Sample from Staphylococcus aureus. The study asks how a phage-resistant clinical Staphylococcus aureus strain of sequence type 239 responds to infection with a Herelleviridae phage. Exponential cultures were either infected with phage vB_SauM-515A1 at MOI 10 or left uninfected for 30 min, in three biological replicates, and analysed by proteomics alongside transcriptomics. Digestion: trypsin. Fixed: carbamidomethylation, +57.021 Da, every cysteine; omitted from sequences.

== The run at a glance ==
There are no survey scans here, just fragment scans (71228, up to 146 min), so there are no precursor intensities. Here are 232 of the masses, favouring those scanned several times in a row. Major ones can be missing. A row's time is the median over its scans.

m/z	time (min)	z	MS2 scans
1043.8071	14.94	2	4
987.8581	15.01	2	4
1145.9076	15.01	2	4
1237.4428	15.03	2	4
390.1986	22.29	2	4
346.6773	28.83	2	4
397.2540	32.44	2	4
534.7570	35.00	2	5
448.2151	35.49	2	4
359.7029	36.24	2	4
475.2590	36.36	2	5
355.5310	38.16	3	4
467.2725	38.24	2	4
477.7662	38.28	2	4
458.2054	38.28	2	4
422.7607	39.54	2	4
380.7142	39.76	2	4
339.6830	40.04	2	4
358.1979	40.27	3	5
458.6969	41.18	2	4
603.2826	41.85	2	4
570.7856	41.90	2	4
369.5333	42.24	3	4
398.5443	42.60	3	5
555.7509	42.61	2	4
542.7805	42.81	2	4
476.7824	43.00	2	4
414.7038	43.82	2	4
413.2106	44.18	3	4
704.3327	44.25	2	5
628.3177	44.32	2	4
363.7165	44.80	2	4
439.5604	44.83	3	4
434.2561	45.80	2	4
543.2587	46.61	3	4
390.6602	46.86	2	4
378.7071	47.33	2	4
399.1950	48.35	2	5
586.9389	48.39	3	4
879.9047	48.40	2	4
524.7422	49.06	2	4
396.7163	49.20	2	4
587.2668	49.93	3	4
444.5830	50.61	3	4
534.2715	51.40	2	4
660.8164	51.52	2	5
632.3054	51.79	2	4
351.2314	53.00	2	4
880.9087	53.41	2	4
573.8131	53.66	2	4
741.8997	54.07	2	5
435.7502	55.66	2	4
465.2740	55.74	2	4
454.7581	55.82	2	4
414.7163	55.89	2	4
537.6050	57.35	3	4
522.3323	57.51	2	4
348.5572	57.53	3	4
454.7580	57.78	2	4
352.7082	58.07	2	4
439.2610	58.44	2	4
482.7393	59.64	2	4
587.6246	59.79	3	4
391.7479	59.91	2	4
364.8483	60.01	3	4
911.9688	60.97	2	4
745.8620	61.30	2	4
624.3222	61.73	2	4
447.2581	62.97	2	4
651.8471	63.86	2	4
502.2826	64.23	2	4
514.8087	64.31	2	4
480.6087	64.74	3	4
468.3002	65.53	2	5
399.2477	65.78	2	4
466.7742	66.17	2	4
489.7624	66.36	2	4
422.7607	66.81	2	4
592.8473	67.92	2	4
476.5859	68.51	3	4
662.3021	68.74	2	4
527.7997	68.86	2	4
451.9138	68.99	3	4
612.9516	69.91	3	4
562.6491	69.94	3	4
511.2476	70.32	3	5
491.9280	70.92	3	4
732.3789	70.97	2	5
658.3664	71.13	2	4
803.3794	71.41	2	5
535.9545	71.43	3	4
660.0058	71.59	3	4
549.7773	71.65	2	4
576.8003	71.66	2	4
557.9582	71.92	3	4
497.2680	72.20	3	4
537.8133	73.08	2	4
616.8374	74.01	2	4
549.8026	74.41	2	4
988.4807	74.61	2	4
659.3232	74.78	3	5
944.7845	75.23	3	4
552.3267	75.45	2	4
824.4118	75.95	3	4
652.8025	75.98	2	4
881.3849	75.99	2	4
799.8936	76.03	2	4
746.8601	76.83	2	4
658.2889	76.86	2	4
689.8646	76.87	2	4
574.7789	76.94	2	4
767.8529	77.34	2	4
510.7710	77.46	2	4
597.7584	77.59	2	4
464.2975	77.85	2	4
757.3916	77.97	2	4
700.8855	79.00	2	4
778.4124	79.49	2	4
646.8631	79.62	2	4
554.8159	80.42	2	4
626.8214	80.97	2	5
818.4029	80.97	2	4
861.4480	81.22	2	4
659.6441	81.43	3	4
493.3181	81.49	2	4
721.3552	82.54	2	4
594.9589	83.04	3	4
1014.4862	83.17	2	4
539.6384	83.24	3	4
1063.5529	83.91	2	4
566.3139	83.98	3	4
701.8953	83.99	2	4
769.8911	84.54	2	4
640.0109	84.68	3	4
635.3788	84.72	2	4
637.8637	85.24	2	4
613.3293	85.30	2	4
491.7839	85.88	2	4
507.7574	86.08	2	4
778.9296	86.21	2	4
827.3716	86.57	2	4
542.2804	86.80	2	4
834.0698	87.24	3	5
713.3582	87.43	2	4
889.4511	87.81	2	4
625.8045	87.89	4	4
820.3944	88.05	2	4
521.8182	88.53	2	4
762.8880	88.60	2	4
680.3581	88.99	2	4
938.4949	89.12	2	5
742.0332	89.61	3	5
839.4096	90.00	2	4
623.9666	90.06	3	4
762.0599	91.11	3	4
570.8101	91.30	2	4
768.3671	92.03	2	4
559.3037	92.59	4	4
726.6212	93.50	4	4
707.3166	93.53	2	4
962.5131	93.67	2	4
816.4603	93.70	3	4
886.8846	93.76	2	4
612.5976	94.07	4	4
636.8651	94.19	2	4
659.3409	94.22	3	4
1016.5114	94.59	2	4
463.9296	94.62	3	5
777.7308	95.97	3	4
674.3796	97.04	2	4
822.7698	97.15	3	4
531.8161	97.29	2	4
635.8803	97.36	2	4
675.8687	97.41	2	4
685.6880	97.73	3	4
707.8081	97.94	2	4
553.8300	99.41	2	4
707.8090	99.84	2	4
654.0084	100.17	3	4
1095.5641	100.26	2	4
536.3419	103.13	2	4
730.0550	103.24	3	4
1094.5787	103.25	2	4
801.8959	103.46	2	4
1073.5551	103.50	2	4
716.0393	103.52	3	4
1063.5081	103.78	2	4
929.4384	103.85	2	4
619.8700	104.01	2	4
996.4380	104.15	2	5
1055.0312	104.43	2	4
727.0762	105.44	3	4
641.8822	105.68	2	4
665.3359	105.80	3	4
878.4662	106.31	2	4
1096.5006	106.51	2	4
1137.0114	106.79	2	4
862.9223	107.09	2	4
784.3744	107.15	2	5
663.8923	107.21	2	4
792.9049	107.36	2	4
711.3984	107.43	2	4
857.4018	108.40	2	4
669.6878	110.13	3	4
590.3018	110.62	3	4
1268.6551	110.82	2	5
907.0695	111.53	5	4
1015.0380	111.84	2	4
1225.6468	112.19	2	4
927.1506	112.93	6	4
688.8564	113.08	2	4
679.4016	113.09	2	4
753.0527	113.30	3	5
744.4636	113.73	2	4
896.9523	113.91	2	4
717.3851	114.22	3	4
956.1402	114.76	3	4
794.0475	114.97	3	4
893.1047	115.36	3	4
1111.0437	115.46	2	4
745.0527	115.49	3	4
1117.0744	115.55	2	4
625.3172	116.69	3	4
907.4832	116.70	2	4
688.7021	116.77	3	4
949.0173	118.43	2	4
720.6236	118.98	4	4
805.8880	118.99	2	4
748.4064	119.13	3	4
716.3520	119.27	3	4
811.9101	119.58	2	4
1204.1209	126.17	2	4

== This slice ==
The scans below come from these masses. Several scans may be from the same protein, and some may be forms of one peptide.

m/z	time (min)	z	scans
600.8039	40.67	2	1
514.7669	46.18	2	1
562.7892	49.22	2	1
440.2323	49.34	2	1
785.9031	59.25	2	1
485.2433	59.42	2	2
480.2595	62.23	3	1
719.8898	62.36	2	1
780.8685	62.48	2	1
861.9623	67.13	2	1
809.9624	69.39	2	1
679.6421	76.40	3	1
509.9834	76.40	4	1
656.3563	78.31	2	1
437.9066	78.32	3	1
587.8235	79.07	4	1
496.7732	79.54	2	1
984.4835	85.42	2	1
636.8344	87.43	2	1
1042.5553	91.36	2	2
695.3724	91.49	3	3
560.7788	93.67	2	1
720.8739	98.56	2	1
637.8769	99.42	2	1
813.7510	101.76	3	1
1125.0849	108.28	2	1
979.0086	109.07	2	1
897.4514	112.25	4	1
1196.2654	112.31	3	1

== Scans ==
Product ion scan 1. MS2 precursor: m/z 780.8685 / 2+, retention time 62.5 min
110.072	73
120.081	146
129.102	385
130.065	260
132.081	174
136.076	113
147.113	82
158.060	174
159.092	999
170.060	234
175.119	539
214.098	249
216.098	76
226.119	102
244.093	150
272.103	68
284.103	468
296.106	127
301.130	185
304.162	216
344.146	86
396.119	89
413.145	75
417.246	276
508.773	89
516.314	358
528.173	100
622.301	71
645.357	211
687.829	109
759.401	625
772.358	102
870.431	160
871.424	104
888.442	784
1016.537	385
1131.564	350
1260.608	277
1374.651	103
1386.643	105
Assignments: none made
Hits: unassigned

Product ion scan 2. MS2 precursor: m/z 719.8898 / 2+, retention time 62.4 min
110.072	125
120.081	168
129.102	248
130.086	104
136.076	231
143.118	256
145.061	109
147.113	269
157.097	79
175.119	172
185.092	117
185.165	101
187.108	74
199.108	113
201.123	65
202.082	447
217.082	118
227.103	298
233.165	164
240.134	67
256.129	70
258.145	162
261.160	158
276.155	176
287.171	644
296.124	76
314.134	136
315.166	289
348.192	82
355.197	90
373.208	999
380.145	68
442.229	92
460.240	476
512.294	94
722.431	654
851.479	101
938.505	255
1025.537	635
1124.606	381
Assignments: 175.119 -> y1 +R, 512.294 -> y4 +SHL, 722.431 -> y6 +PL, 851.479 -> y7 +E, 938.505 -> y8 +S, 1025.537 -> y9 +S, 1124.606 -> y10 +V, 145.061 -> b2 +SG, 202.082 -> b3 +G, 315.166 -> b4 +I, 287.171 -> a4, 296.124 -> int SEP-H2O, 314.134 -> int SEP, 110.072 -> immonium H
Hits:
1. SGGIVSSEPLSHLR	99%
Source protein: FMN-dependent NADPH-azoreductase (azo1, Q50H63)

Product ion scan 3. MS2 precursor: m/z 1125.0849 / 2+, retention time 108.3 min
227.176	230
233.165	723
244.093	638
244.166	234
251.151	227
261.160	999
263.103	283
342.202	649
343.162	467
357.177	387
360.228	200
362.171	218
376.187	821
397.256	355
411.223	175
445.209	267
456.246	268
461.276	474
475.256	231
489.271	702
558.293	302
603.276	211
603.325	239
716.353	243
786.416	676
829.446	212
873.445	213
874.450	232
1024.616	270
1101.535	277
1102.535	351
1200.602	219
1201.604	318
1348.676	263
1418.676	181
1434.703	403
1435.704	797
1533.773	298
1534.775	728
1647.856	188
Assignments: 397.256 -> y3 +HLK, 786.416 -> y6 +PYE, 873.445 -> y7 +S, 1101.535 -> y9 +NN, 1200.602 -> y10 +V, 1434.703 -> y12 +SF, 1533.773 -> y13 +V, 261.160 -> b2 +LF, 360.228 -> b3 +V, 475.256 -> b4 +D, 233.165 -> a2, 343.162 -> int VDQ, 357.177 -> int DQI, 362.171 -> int FVD, 456.246 -> int VDQI, 874.450 -> y7 13C, 1102.535 -> y9 13C, 1201.604 -> y10 13C
Hits:
1. LFVDQIVSFVNNSPYEHLK	99%
Source protein: FMN-dependent NADPH-azoreductase (azo1, Q50H63)

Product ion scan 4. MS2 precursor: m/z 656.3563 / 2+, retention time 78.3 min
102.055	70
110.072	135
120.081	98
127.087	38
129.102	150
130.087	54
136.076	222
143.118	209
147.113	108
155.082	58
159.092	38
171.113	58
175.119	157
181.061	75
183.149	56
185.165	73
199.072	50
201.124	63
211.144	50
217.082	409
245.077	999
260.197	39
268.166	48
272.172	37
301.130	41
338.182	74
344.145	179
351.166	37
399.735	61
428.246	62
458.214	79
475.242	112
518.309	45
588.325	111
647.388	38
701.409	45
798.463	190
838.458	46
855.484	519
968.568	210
Assignments: 175.119 -> y1 +R, 338.182 -> y2 +Y, 475.242 -> y3 +H, 588.325 -> y4 +L, 701.409 -> y5 +L, 798.463 -> y6 +P, 399.735 -> y6 2+, 855.484 -> y7 +G, 428.246 -> y7 2+, 968.568 -> y8 +I, 245.077 -> b2 +DE, 344.145 -> b3 +V, 458.214 -> y3-NH3, 838.458 -> y7-NH3, 217.082 -> a2, 127.087 -> int GP-CO, 143.118 -> int IG-CO, 155.082 -> int GP, 171.113 -> int IG, 183.149 -> int PL-CO, 211.144 -> int PL, 268.166 -> int IGP, 301.130 -> int HY, 102.055 -> immonium E, 110.072 -> immonium H, 136.076 -> immonium Y
Hits:
1. DEVIGPLLHYR	99%
Source protein: Helicase loader (dnaI, A0A0U1MMS5)

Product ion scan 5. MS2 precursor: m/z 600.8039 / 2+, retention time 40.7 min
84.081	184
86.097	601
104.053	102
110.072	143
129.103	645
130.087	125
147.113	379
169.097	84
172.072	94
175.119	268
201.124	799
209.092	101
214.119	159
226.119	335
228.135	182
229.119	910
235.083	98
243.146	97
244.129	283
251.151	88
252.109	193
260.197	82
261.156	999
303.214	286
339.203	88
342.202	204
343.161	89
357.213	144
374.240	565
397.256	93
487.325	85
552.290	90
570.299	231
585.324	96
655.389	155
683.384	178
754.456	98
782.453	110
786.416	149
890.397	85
Assignments: 147.113 -> y1 +K, 260.197 -> y2 +L, 397.256 -> y3 +H, 786.416 -> y6 +PYE, 214.119 -> b2 +VN, 129.103 -> y1-H2O, 130.087 -> y1-NH3, 84.081 -> immonium K-NH3, 86.097 -> immonium L/I, 110.072 -> immonium H
Hits:
1. VNNSPYEHLK	85%
2. none of these	15%
Source protein: FMN-dependent NADPH-azoreductase (azo1, Q50H63)

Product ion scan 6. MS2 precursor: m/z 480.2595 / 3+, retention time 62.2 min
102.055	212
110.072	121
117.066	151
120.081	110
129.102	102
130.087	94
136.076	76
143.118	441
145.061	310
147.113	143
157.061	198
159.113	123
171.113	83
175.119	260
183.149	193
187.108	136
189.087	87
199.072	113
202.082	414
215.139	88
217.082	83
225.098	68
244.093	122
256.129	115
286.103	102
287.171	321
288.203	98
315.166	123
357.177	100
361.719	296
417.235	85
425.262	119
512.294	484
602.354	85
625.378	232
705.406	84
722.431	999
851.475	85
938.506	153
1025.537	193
Same neutral mass as scan 2, in a different charge state and at about the same time. Shared peaks include scan 2's b3, b4, y1, y4, y6, y7, y8 and y9.
Assignments: 175.119 -> y1 +R, 288.203 -> y2 +L, 425.262 -> y3 +H, 512.294 -> y4 +S, 625.378 -> y5 +L, 722.431 -> y6 +P, 361.719 -> y6 2+, 851.475 -> y7 +E, 938.506 -> y8 +S, 1025.537 -> y9 +S, 145.061 -> b2 +SG, 202.082 -> b3 +G, 315.166 -> b4 +I, 705.406 -> y6-NH3, 417.235 -> y7-H2O 2+, 117.066 -> a2, 287.171 -> a4, 143.118 -> int GI-CO, 159.113 -> int VS-CO, 171.113 -> int GI, 187.108 -> int VS, 189.087 -> int SE-CO, 199.072 -> int SE-H2O, 217.082 -> int SE, 225.098 -> int SH, 102.055 -> immonium E, 110.072 -> immonium H
Hits:
1. SGGIVSSEPLSHLR	99%
Source protein: FMN-dependent NADPH-azoreductase (azo1, Q50H63)

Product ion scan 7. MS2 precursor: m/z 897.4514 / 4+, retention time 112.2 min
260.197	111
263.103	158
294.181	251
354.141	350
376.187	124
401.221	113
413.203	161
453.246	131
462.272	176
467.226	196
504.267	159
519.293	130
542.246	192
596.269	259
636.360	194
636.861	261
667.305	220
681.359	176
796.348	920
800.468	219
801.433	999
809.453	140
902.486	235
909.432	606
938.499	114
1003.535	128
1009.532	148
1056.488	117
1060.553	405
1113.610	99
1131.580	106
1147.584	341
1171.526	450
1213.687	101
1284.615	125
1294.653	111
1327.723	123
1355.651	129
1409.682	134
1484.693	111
Assignments: 260.197 -> y2 +IK, 504.267 -> y4 +DE, 801.433 -> y7 +PSI, 401.221 -> y7 2+, 902.486 -> y8 +T, 1003.535 -> y9 +T, 1060.553 -> y10 +G, 1147.584 -> y11 +S, 1294.653 -> y12 +F, 1409.682 -> y13 +D, 354.141 -> b3 +THD, 467.226 -> b4 +I, 596.269 -> b5 +E, 667.305 -> b6 +A, 796.348 -> b7 +E, 909.432 -> b8 +I, 1171.526 -> b10 +FD, 1284.615 -> b11 +L, 1355.651 -> b12 +A, 1484.693 -> b13 +E, 263.103 -> int FD, 376.187 -> int IFD, 413.203 -> int PSID, 453.246 -> int PLNQ, 542.246 -> int PSIDE, 681.359 -> int PLNQLD
Hits:
1. THDIEAEIFDLAEKPLNQLDFSGTTPSIDEIK	99%
Source protein: FMN-dependent NADPH-azoreductase (azo1, Q50H63)

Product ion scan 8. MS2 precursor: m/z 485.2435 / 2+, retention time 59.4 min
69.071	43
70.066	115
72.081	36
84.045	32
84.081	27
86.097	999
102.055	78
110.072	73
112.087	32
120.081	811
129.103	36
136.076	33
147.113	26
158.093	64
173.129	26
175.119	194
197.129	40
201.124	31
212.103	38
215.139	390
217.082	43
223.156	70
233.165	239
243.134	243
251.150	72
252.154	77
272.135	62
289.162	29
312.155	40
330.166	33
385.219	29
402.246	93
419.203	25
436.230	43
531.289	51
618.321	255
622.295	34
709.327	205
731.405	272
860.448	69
Assignments: 175.119 -> y1 +R, 436.230 -> y3 +NF, 622.295 -> y5 +GE, 709.327 -> y6 +S, 158.093 -> y1-NH3, 419.203 -> y3-NH3, 233.165 -> a2, 173.129 -> int LS-CO, 201.124 -> int LS, 84.045 -> immonium E-H2O, 86.097 -> immonium L/I, 102.055 -> immonium E, 112.087 -> immonium R-NH3, 120.081 -> immonium F
Hits:
1. FLSGENFR	70%
2. none of these	30%
Source protein: Helicase loader (dnaI, A0A0U1MMS5), if the peptide is right

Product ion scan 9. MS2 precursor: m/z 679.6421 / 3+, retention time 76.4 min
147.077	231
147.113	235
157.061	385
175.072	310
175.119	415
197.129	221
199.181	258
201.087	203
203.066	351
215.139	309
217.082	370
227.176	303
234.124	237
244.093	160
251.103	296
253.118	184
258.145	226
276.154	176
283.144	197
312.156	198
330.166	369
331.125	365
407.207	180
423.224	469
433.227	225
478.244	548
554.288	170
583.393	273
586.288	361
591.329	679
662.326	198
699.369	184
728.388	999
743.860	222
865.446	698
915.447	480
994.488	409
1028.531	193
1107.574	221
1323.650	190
Assignments: 175.119 -> y1 +R, 407.207 -> y3 +MT, 478.244 -> y4 +A, 591.329 -> y5 +L, 728.388 -> y6 +H, 865.446 -> y7 +H, 433.227 -> y7 2+, 994.488 -> y8 +E, 1107.574 -> y9 +L, 554.288 -> y9 2+, 1323.650 -> y11 +SE, 662.326 -> y11 2+, 743.860 -> y12 2+ +Y, 175.072 -> b2 +SS, 157.061 -> b2-H2O, 147.077 -> a2, 217.082 -> int SE, 251.103 -> int YS, 312.156 -> int SEL-H2O, 330.166 -> int SEL
Hits:
1. SSNFDYSELEHHLAMTR	99%
Source protein: Helicase loader (dnaI, A0A0U1MMS5)

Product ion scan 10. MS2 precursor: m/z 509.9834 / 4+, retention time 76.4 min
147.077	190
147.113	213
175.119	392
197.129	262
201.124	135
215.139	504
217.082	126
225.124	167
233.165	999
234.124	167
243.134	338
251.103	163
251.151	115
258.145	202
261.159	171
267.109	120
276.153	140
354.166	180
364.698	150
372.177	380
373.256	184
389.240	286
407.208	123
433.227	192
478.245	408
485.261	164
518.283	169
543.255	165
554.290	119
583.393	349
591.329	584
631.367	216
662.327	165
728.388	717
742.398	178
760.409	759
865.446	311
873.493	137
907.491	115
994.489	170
Same neutral mass as scan 9, in a different charge state and at about the same time. Recurring here: that scan's y4, y5, y6, y7, y7 2+, y8, y9 2+ and y11 2+.
Assignments: 175.119 -> y1 +R, 407.208 -> y3 +MT, 478.245 -> y4 +A, 591.329 -> y5 +L, 728.388 -> y6 +H, 364.698 -> y6 2+, 865.446 -> y7 +H, 433.227 -> y7 2+, 994.489 -> y8 +E, 554.290 -> y9 2+ +L, 662.327 -> y11 2+ +SE, 147.077 -> a2, 354.166 -> int ELE-H2O, 372.177 -> int ELE
Hits:
1. SSNFDYSELEHHLAMTR	99%
Source protein: Helicase loader (dnaI, A0A0U1MMS5)

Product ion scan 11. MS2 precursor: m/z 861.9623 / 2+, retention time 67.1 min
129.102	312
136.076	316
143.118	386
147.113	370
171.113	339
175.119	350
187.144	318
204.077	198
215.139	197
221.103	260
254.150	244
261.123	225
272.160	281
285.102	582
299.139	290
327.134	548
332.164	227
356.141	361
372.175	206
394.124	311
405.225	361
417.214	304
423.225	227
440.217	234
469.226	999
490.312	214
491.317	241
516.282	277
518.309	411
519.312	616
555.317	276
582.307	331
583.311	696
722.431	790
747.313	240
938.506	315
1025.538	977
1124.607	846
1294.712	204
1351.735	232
Relative to scan 2, this peptide measures about 284.14 Da heavier. Shared peaks include that scan's y1, y6, y8, y9 and y10.
Assignments: 175.119 -> y1 +R, 722.431 -> y6, 938.506 -> y8 +SE, 1025.538 -> y9 +S, 1124.607 -> y10 +V, 1294.712 -> y12 +GI, 1351.735 -> y13 +G, 171.113 -> b2 +IG, 143.118 -> a2
Hits:
1. IGNSGGIVSSEPLSHLR	99%
Source protein: FMN-dependent NADPH-azoreductase (azo1, Q50H63)

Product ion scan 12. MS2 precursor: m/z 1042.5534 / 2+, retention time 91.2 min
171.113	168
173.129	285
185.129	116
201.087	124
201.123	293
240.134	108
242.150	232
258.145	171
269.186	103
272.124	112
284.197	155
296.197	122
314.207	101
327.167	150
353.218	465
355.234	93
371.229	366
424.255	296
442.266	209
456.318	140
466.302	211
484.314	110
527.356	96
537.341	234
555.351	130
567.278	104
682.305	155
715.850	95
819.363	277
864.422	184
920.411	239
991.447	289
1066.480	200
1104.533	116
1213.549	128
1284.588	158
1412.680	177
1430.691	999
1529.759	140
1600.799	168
Assignments: 567.278 -> y5, 682.305 -> y6 +D, 819.363 -> y7 +H, 920.411 -> y8 +T, 991.447 -> y9 +A, 1104.533 -> y10 +I, 1430.691 -> y13 +PTQ, 715.850 -> y13 2+, 1529.759 -> y14 +V, 1600.799 -> y15 +A, 201.123 -> b2 +SL, 314.207 -> b3 +L, 371.229 -> b4 +G, 484.314 -> b5 +I, 555.351 -> b6 +A, 1412.680 -> y13-H2O, 296.197 -> b3-H2O, 353.218 -> b4-H2O, 466.302 -> b5-H2O, 537.341 -> b6-H2O, 173.129 -> a2, 456.318 -> a5, 527.356 -> a6, 171.113 -> int LG, 185.129 -> int IA, 242.150 -> int QI, 284.197 -> int LLG, 327.167 -> int PTQ, 355.234 -> int LGIA
Hits:
1. SLLGIAVPTQIATHDSDFAK	99%
Source protein: FMN-dependent NADPH-azoreductase (azo1, Q50H63)

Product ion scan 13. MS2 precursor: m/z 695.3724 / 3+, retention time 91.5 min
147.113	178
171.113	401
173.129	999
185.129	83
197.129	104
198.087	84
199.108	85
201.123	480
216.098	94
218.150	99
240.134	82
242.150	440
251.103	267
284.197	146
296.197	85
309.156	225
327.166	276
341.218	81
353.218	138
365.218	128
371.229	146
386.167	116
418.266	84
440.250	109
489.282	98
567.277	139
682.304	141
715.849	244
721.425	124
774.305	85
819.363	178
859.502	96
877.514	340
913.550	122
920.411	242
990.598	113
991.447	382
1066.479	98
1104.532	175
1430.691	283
The same neutral mass as scan 12, at another charge and at about the same time. Recurring here: that scan's y5, y6, y7, y8, y9, y10, y13 and y13 2+.
Assignments: 147.113 -> y1 +K, 218.150 -> y2 +A, 365.218 -> y3 +F, 567.277 -> y5 +SD, 682.304 -> y6 +D, 819.363 -> y7 +H, 920.411 -> y8 +T, 991.447 -> y9 +A, 1104.532 -> y10 +I, 1430.691 -> y13 +PTQ, 715.849 -> y13 2+, 201.123 -> b2 +SL, 371.229 -> b4 +LG, 296.197 -> b3-H2O, 353.218 -> b4-H2O, 173.129 -> a2, 171.113 -> int LG, 185.129 -> int IA, 197.129 -> int VP, 199.108 -> int PT, 242.150 -> int QI, 284.197 -> int LLG, 309.156 -> int PTQ-H2O, 327.166 -> int PTQ, 341.218 -> int GIAV, 440.250 -> int PTQI
Hits:
1. SLLGIAVPTQIATHDSDFAK	99%
Source protein: FMN-dependent NADPH-azoreductase (azo1, Q50H63)

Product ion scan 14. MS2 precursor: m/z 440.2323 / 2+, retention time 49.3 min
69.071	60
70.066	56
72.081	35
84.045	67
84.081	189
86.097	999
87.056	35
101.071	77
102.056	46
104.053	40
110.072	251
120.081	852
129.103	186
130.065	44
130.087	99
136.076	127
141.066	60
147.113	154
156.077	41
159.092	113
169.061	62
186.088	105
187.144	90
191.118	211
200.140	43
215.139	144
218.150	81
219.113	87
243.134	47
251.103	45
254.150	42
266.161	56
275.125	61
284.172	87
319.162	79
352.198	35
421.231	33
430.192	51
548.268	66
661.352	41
Assignments: 147.113 -> y1 +K, 319.162 -> y3 +GD, 548.268 -> y5 +TQ, 661.352 -> y6 +L, 219.113 -> b2 +FA, 129.103 -> y1-H2O, 130.087 -> y1-NH3, 430.192 -> y4-NH3, 191.118 -> a2, 186.088 -> int QG, 187.144 -> int LT-CO, 215.139 -> int LT, 84.045 -> immonium Q-NH3, 84.081 -> immonium K-NH3, 86.097 -> immonium L/I, 101.071 -> immonium Q, 120.081 -> immonium F
Hits:
1. FALTQGDK	99%
Source protein: S-formylglutathione hydrolase (TMSFP482_24890, A0A5S9EUQ2)

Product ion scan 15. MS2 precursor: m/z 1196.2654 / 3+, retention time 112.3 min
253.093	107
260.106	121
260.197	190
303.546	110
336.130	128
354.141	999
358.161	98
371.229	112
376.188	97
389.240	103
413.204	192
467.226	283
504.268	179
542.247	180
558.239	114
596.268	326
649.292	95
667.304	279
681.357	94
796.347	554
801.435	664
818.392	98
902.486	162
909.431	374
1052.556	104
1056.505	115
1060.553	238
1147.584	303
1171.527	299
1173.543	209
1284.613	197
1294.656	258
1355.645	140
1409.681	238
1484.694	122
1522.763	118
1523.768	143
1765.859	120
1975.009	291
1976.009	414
Same neutral mass as scan 7, in a different charge state and at about the same time. The peaks in common include that scan's y2, y4, y7, y8, y10, y11, y12 and y13.
Assignments: 260.197 -> y2 +IK, 389.240 -> y3 +E, 504.268 -> y4 +D, 801.435 -> y7 +PSI, 902.486 -> y8 +T, 1060.553 -> y10 +GT, 1147.584 -> y11 +S, 1294.656 -> y12 +F, 1409.681 -> y13 +D, 1522.763 -> y14 +L, 1975.009 -> y18, 354.141 -> b3 +THD, 467.226 -> b4 +I, 596.268 -> b5 +E, 667.304 -> b6 +A, 796.347 -> b7 +E, 909.431 -> b8 +I, 1056.505 -> b9 +F, 1171.527 -> b10 +D, 1284.613 -> b11 +L, 1355.645 -> b12 +A, 1484.694 -> b13 +E, 371.229 -> y3-H2O, 336.130 -> b3-H2O, 649.292 -> b6-H2O, 253.093 -> int HD, 358.161 -> int DIE, 376.188 -> int IFD, 413.204 -> int PSID, 542.247 -> int PSIDE, 681.357 -> int PLNQLD, 1523.768 -> y14 13C, 1976.009 -> y18 13C
Hits:
1. THDIEAEIFDLAEKPLNQLDFSGTTPSIDEIK	99%
Source protein: FMN-dependent NADPH-azoreductase (azo1, Q50H63)

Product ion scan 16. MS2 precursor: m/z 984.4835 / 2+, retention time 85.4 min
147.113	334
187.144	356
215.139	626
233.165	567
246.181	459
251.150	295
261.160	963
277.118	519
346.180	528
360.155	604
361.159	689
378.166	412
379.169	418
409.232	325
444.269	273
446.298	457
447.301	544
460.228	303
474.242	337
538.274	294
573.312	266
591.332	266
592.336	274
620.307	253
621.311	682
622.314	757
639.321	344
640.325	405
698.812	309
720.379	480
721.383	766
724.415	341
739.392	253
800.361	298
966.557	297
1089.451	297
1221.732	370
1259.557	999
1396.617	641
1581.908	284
Assignments: 800.361 -> y6, 1089.451 -> y9 +SSD, 1259.557 -> y11 +GL, 1396.617 -> y12 +H, 698.812 -> y12 2+, 215.139 -> b2 +TL, 346.180 -> b3 +M, 640.325 -> b12-H2O 2+, 187.144 -> a2
Hits:
1. TLMLLHGLSSDETTYMR	90%
Source protein: S-formylglutathione hydrolase (TMSFP482_24890, A0A5S9EUQ2)

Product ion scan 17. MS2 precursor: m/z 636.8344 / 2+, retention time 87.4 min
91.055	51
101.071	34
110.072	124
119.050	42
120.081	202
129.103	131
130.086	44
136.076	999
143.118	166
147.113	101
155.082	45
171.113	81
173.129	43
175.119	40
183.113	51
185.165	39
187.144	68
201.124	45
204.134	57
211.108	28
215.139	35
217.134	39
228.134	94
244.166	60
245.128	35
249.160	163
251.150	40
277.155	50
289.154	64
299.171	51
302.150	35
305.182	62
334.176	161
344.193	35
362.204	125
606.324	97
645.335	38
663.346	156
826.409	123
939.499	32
Assignments: 147.113 -> y1 +K, 204.134 -> y2 +G, 305.182 -> y3 +T, 362.204 -> y4 +G, 606.324 -> y6 +PF, 663.346 -> y7 +G, 826.409 -> y8 +Y, 939.499 -> y9 +L, 171.113 -> b2 +GL, 334.176 -> b3 +Y, 129.103 -> y1-H2O, 130.086 -> y1-NH3, 344.193 -> y4-H2O, 645.335 -> y7-H2O, 143.118 -> a2, 155.082 -> int GP, 217.134 -> int PF-CO, 245.128 -> int PF, 249.160 -> int LY-CO, 277.155 -> int LY, 302.150 -> int GPF, 120.081 -> immonium F, 136.076 -> immonium Y
Hits:
1. GLYLYGPFGTGK	99%
Source protein: Helicase loader (dnaI, A0A0U1MMS5)

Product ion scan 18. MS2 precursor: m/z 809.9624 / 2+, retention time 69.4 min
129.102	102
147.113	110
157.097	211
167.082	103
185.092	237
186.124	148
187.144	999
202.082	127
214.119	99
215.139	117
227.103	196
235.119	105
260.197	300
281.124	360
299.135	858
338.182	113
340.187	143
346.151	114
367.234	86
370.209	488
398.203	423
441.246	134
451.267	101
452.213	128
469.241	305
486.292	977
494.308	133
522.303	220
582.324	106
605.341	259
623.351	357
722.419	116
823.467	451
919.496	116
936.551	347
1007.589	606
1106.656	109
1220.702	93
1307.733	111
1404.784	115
Assignments: 147.113 -> y1 +K, 469.241 -> b4, 129.102 -> y1-H2O, 452.213 -> b4-NH3, 486.292 -> b9-H2O 2+, 441.246 -> a4
Hits:
1. KPENVVPPKKEEPK	60%
2. none of these	40%
Source protein: LPXTG cell wall anchor domain-containing protein (CV021_15705, A0A7Z1S6M0), if the peptide is right

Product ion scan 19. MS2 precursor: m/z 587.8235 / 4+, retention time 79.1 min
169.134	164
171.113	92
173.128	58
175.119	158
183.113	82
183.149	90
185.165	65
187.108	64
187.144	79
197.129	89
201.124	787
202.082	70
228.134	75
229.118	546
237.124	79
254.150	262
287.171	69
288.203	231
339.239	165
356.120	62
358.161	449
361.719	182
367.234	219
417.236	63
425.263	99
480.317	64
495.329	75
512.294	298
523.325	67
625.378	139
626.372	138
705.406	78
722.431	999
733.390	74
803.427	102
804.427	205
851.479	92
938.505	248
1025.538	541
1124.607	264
Against scan 11, the neutral mass is about 625.35 Da heavier. Shared peaks include scan 11's y1, y6, y8, y9 and y10.
Assignments: 175.119 -> y1 +R, 288.203 -> y2 +L, 425.263 -> y3 +H, 512.294 -> y4 +S, 625.378 -> y5 +L, 722.431 -> y6 +P, 361.719 -> y6 2+, 851.479 -> y7 +E, 938.505 -> y8 +S, 1025.538 -> y9 +S, 1124.607 -> y10 +V, 626.372 -> b6, 705.406 -> y6-NH3, 417.236 -> y7-H2O 2+, 169.134 -> int PV-CO, 171.113 -> int GL, 173.128 -> int LS-CO, 183.113 -> int LS-H2O, 187.108 -> int VS, 197.129 -> int PV, 201.124 -> int LS, 202.082 -> int NS, 228.134 -> int GGI, 254.150 -> int PVG, 367.234 -> int PVGL, 480.317 -> int PVGLI
Hits:
1. MKPVGLIGNSGGIVSSEPLSHLR	99%
Source protein: FMN-dependent NADPH-azoreductase (azo1, Q50H63)

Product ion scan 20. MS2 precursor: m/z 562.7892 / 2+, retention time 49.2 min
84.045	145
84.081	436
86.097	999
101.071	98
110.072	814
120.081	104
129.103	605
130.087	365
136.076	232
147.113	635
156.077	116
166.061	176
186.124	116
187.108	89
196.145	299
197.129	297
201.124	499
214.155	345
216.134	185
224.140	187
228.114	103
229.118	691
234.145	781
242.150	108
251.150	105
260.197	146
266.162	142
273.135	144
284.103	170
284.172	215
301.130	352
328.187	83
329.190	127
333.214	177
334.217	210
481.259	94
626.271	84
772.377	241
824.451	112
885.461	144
Assignments: 147.113 -> y1 +K, 260.197 -> y2 +L, 824.451 -> y8, 481.259 -> y9 2+ +H, 301.130 -> b2 +YH, 129.103 -> y1-H2O, 130.087 -> y1-NH3, 273.135 -> a2, 84.081 -> immonium K-NH3, 86.097 -> immonium L/I, 110.072 -> immonium H, 136.076 -> immonium Y
Hits:
1. YHGSYSGILK	80%
2. none of these	20%
Source protein: FMN-dependent NADPH-azoreductase (azo1, Q50H63), if the peptide is right

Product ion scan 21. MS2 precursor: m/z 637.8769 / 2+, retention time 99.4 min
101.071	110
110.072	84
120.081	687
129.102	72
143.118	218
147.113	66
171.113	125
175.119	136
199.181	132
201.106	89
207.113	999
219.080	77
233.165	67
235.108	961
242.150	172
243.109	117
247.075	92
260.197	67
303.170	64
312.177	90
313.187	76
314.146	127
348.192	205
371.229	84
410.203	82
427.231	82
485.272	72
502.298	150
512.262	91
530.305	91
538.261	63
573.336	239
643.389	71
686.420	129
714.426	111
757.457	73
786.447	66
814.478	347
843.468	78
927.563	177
Assignments: 147.113 -> y1 +K, 260.197 -> y2 +L, 502.298 -> y4 +NQ, 573.336 -> y5 +A, 686.420 -> y6 +I, 757.457 -> y7 +A, 814.478 -> y8 +G, 927.563 -> y9 +L, 235.108 -> b2 +SF, 348.192 -> b3 +I, 129.102 -> y1-H2O, 371.229 -> y3-NH3, 485.272 -> y4-NH3, 207.113 -> a2, 143.118 -> int LG-CO, 171.113 -> int LG, 242.150 -> int QL, 243.109 -> int NQ, 313.187 -> int GAIA, 314.146 -> int ANQ, 427.231 -> int IANQ, 101.071 -> immonium Q, 120.081 -> immonium F
Hits:
1. SFILGAIANQLK	99%
Source protein: Helicase loader (dnaI, A0A0U1MMS5)

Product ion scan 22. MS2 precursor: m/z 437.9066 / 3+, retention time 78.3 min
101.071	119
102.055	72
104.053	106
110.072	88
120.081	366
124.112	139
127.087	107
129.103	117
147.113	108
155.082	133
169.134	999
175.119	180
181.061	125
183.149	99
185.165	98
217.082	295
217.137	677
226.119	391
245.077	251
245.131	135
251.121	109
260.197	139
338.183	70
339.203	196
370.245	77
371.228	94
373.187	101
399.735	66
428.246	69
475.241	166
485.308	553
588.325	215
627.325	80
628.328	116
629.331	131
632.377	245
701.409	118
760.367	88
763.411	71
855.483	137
The same neutral mass as scan 4, in a different charge state and at about the same time. Recurring here: that scan's y1, y2, y3, y4, y5, y6 2+, y7 and y7 2+.
Assignments: 175.119 -> y1 +R, 338.183 -> y2 +Y, 475.241 -> y3 +H, 588.325 -> y4 +L, 701.409 -> y5 +L, 399.735 -> y6 2+ +P, 855.483 -> y7 +G, 428.246 -> y7 2+, 245.077 -> b2 +DE, 217.082 -> a2, 102.055 -> immonium E, 110.072 -> immonium H
Hits:
1. DEVIGPLLHYR	99%
Source protein: Helicase loader (dnaI, A0A0U1MMS5)

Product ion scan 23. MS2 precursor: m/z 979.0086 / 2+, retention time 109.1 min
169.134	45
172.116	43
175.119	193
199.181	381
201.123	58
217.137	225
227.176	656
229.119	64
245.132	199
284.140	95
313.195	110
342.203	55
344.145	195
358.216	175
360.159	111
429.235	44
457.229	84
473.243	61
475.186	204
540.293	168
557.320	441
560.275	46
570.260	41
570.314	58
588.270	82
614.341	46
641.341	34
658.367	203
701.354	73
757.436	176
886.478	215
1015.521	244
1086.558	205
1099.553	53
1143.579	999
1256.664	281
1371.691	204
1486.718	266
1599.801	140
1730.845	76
Assignments: 175.119 -> y1 +R, 557.320 -> y4 +PWV, 658.367 -> y5 +T, 757.436 -> y6 +V, 886.478 -> y7 +E, 1015.521 -> y8 +E, 1086.558 -> y9 +A, 1143.579 -> y10 +G, 1256.664 -> y11 +I, 1371.691 -> y12 +D, 1486.718 -> y13 +D, 1599.801 -> y14 +L, 1730.845 -> y15 +M, 227.176 -> b2 +IL, 358.216 -> b3 +M, 701.354 -> b6 +LDD, 540.293 -> y4-NH3, 641.341 -> y5-NH3, 199.181 -> a2, 201.123 -> int VT, 217.137 -> int LM-CO, 229.119 -> int LD, 245.132 -> int LM, 284.140 -> int PW, 344.145 -> int LDD, 360.159 -> int MLD, 457.229 -> int LDDI, 473.243 -> int LMLD, 475.186 -> int MLDD
Hits:
1. ILMLDDIGAEEVTPWVR	99%
Source protein: Helicase loader (dnaI, A0A0U1MMS5)

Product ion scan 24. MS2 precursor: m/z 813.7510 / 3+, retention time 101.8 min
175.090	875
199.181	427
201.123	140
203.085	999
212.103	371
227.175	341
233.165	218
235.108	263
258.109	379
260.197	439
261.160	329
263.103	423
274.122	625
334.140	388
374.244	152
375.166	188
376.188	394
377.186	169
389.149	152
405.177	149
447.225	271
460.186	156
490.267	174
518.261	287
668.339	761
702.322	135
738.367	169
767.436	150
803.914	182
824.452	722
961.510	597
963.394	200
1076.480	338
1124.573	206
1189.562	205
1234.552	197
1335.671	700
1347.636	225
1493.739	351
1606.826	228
Assignments: 260.197 -> y2 +LK, 767.436 -> y7, 824.452 -> y8 +G, 961.510 -> y9 +H, 1124.573 -> y10 +Y, 1335.671 -> y12 +PN, 668.339 -> y12 2+, 1493.739 -> y14 +GT, 1606.826 -> y15 +L, 803.914 -> y15 2+, 203.085 -> b2 +AM, 274.122 -> b3 +A, 460.186 -> b5 +AD, 738.367 -> y14-H2O 2+, 702.322 -> b7-H2O, 175.090 -> a2, 199.181 -> int LI-CO, 212.103 -> int PN, 227.175 -> int LI, 233.165 -> int FL-CO, 235.108 -> int DF-CO, 258.109 -> int AAD, 261.160 -> int FL, 263.103 -> int DF, 334.140 -> int ADF, 374.244 -> int FLI, 375.166 -> int PNY, 376.188 -> int DFL, 389.149 -> int MAAD, 405.177 -> int AADF, 447.225 -> int ADFL
Hits:
1. AMAADFLILGTPNYHGSYSGILK	99%
Source protein: FMN-dependent NADPH-azoreductase (azo1, Q50H63)

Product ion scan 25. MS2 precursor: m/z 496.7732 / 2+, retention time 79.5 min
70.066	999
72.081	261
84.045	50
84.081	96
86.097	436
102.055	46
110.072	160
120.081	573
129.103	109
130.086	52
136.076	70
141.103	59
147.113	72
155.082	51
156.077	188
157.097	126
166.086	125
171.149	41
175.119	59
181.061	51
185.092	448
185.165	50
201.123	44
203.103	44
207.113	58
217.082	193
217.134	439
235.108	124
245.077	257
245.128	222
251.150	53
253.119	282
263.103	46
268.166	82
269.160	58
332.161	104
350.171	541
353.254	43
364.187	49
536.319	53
Compared with scan 22, this peptide measures about 319.17 Da lighter. Shared peaks include scan 22's b2. Shifted by that mass: scan 22's y3 to 156.077 (y1 here), y4 to 269.160 (y2 here), y7 to 536.319 (y5 here).
Assignments: 156.077 -> y1 +H, 269.160 -> y2 +L, 536.319 -> y5 +GPL, 245.077 -> b2 +DE, 251.150 -> y2-H2O, 217.082 -> a2, 268.166 -> int IGP, 70.066 -> immonium P, 72.081 -> immonium V, 84.045 -> immonium E-H2O, 86.097 -> immonium L/I, 102.055 -> immonium E, 110.072 -> immonium H
Hits:
1. DEVIGPLLH	50%
2. none of these	50%
Source protein: Helicase loader (dnaI, A0A0U1MMS5), if the peptide is right

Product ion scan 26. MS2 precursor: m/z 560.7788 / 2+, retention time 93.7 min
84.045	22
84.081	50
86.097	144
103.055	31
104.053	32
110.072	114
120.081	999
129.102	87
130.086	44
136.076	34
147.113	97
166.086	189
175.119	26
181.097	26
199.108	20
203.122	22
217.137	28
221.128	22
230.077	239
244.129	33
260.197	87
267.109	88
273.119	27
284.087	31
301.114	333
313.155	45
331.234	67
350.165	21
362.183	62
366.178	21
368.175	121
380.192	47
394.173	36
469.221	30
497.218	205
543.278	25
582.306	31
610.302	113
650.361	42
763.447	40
Assignments: 166.086 -> y1 +F, 313.155 -> y2 +F, 368.175 -> b3 +MVH, 497.218 -> b4 +E, 610.302 -> b5 +L, 350.165 -> b3-H2O, 203.122 -> a2, 469.221 -> a4, 582.306 -> a5, 181.097 -> int PT-H2O, 199.108 -> int PT, 267.109 -> int HE, 362.183 -> int HEL-H2O, 366.178 -> int VHE, 380.192 -> int HEL, 84.045 -> immonium E-H2O, 86.097 -> immonium L/I, 104.053 -> immonium M, 110.072 -> immonium H, 120.081 -> immonium F
Hits:
1. MVHELPTFF	98%
Source protein: Helicase loader (dnaI, A0A0U1MMS5)

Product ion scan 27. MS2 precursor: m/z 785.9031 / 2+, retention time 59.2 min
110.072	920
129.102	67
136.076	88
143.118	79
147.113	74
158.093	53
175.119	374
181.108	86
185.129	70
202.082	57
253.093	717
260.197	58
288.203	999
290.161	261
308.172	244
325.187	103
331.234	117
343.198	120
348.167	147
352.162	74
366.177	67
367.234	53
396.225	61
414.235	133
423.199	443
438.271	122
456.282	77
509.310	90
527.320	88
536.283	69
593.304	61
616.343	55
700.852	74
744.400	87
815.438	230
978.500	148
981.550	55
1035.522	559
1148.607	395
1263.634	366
Assignments: 175.119 -> y1 +R, 288.203 -> y2 +I, 616.343 -> y5 +VND, 744.400 -> y6 +Q, 815.438 -> y7 +A, 978.500 -> y8 +Y, 1035.522 -> y9 +G, 1148.607 -> y10 +L, 1263.634 -> y11 +D, 700.852 -> y12 2+ +H, 308.172 -> b3 +AVH, 423.199 -> b4 +D, 536.283 -> b5 +L, 593.304 -> b6 +G, 158.093 -> y1-NH3, 290.161 -> b3-H2O, 143.118 -> a2, 253.093 -> int HD, 352.162 -> int VHD, 366.177 -> int HDL, 110.072 -> immonium H, 136.076 -> immonium Y
Hits:
1. AVHDLGYAQVNDIR	99%
Source protein: Phosphoribosylformylglycinamidine synthase subunit PurS (purS, A0A0H3JUS1)

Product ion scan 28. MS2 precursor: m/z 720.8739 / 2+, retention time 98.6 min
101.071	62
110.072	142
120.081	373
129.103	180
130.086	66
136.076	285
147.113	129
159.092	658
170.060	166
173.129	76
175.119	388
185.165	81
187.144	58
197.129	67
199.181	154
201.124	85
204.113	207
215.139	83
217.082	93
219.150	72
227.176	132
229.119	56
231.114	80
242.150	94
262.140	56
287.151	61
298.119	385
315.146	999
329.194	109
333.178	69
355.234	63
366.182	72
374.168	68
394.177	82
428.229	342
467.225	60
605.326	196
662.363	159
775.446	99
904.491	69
Assignments: 147.113 -> y1 +K, 262.140 -> y2 +D, 333.178 -> y3 +A, 129.103 -> y1-H2O, 130.086 -> y1-NH3, 101.071 -> a1, 120.081 -> immonium F
Hits:
1. QFDTAFLTAIADK	90%
Source protein: Putative pyridoxal phosphate-dependent acyltransferase (D7S40_05330, A0A641A8H0)

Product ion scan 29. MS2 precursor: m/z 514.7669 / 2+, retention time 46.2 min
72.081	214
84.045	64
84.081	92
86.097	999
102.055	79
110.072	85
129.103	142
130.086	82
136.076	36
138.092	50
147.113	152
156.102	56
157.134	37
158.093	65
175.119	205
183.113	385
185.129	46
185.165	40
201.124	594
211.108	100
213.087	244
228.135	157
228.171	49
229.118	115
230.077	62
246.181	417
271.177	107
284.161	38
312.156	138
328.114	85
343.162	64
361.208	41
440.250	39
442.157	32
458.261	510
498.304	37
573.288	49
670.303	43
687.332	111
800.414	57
Assignments: 147.113 -> y1 +K, 246.181 -> y2 +V, 361.208 -> y3 +D, 458.261 -> y4 +P, 573.288 -> y5 +D, 687.332 -> y6 +N, 800.414 -> y7 +I, 229.118 -> b2 +EV, 129.103 -> y1-H2O, 130.086 -> y1-NH3, 228.171 -> y2-H2O, 440.250 -> y4-H2O, 670.303 -> y6-NH3, 211.108 -> b2-H2O, 102.055 -> a1, 201.124 -> a2, 213.087 -> int DP, 228.135 -> int IN, 230.077 -> int ND, 312.156 -> int PDV, 328.114 -> int DPD, 343.162 -> int IND, 442.157 -> int NDPD, 72.081 -> immonium V, 84.045 -> immonium E-H2O, 84.081 -> immonium K-NH3, 86.097 -> immonium L/I
Hits:
1. EVINDPDVK	99%
Source protein: Helicase loader (dnaI, A0A0U1MMS5)

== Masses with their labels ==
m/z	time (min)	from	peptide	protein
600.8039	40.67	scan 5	VNNSPYEHLK	azo1
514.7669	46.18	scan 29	EVINDPDVK	dnaI
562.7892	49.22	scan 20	YHGSYSGILK (uncertain)	azo1, if the peptide is right
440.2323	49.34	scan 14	FALTQGDK	S-formylglutathione hydrolase (A0A5S9EUQ2)
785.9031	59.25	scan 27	AVHDLGYAQVNDIR	purS
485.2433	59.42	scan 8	FLSGENFR (uncertain)	dnaI, if the peptide is right
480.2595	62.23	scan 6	SGGIVSSEPLSHLR	azo1
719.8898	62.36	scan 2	SGGIVSSEPLSHLR	azo1
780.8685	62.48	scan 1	not assigned	-
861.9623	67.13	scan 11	IGNSGGIVSSEPLSHLR	azo1
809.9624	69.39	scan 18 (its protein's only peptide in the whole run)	KPENVVPPKKEEPK (uncertain)	LPXTG cell wall anchor domain-containing protein (A0A7Z1S6M0), if the peptide is right (rests on one peptide)
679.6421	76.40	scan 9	SSNFDYSELEHHLAMTR	dnaI
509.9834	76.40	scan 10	SSNFDYSELEHHLAMTR	dnaI
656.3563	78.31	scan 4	DEVIGPLLHYR	dnaI
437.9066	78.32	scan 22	DEVIGPLLHYR	dnaI
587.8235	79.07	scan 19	MKPVGLIGNSGGIVSSEPLSHLR	azo1
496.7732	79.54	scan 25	DEVIGPLLH (uncertain)	dnaI, if the peptide is right
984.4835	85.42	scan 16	TLMLLHGLSSDETTYMR	S-formylglutathione hydrolase (A0A5S9EUQ2)
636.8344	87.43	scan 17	GLYLYGPFGTGK	dnaI
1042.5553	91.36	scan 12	SLLGIAVPTQIATHDSDFAK	azo1
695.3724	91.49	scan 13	SLLGIAVPTQIATHDSDFAK	azo1
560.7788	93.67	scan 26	MVHELPTFF	dnaI
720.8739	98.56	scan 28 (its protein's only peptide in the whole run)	QFDTAFLTAIADK	Putative pyridoxal phosphate-dependent acyltransferase (A0A641A8H0) (rests on one peptide)
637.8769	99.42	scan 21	SFILGAIANQLK	dnaI
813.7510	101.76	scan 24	AMAADFLILGTPNYHGSYSGILK	azo1
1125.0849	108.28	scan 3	LFVDQIVSFVNNSPYEHLK	azo1
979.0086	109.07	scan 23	ILMLDDIGAEEVTPWVR	dnaI
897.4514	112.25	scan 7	THDIEAEIFDLAEKPLNQLDFSGTTPSIDEIK	azo1
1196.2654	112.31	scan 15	THDIEAEIFDLAEKPLNQLDFSGTTPSIDEIK	azo1

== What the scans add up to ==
- Scans 2, 3, 5, 6, 7, 11, 12, 13, 15, 19 and 24: 8 peptides of FMN-dependent NADPH-azoreductase (azo1, Q50H63). These scans cover residues 29-60, 70-92, 105-127, 132-151 and 170-188 of its 188 residues. Scan 20 may belong here too.
- Scans 4, 9, 10, 17, 21, 22, 23, 26 and 29: 7 peptides of Helicase loader (dnaI, A0A0U1MMS5). These scans cover residues 31-39, 166-189 and 228-281 of its 313 residues. Scans 8 and 25 may belong here too.
- Scans 14 and 16: 2 peptides of S-formylglutathione hydrolase (TMSFP482_24890, A0A5S9EUQ2). These scans cover residues 41-57 and 130-137 of its 253 residues.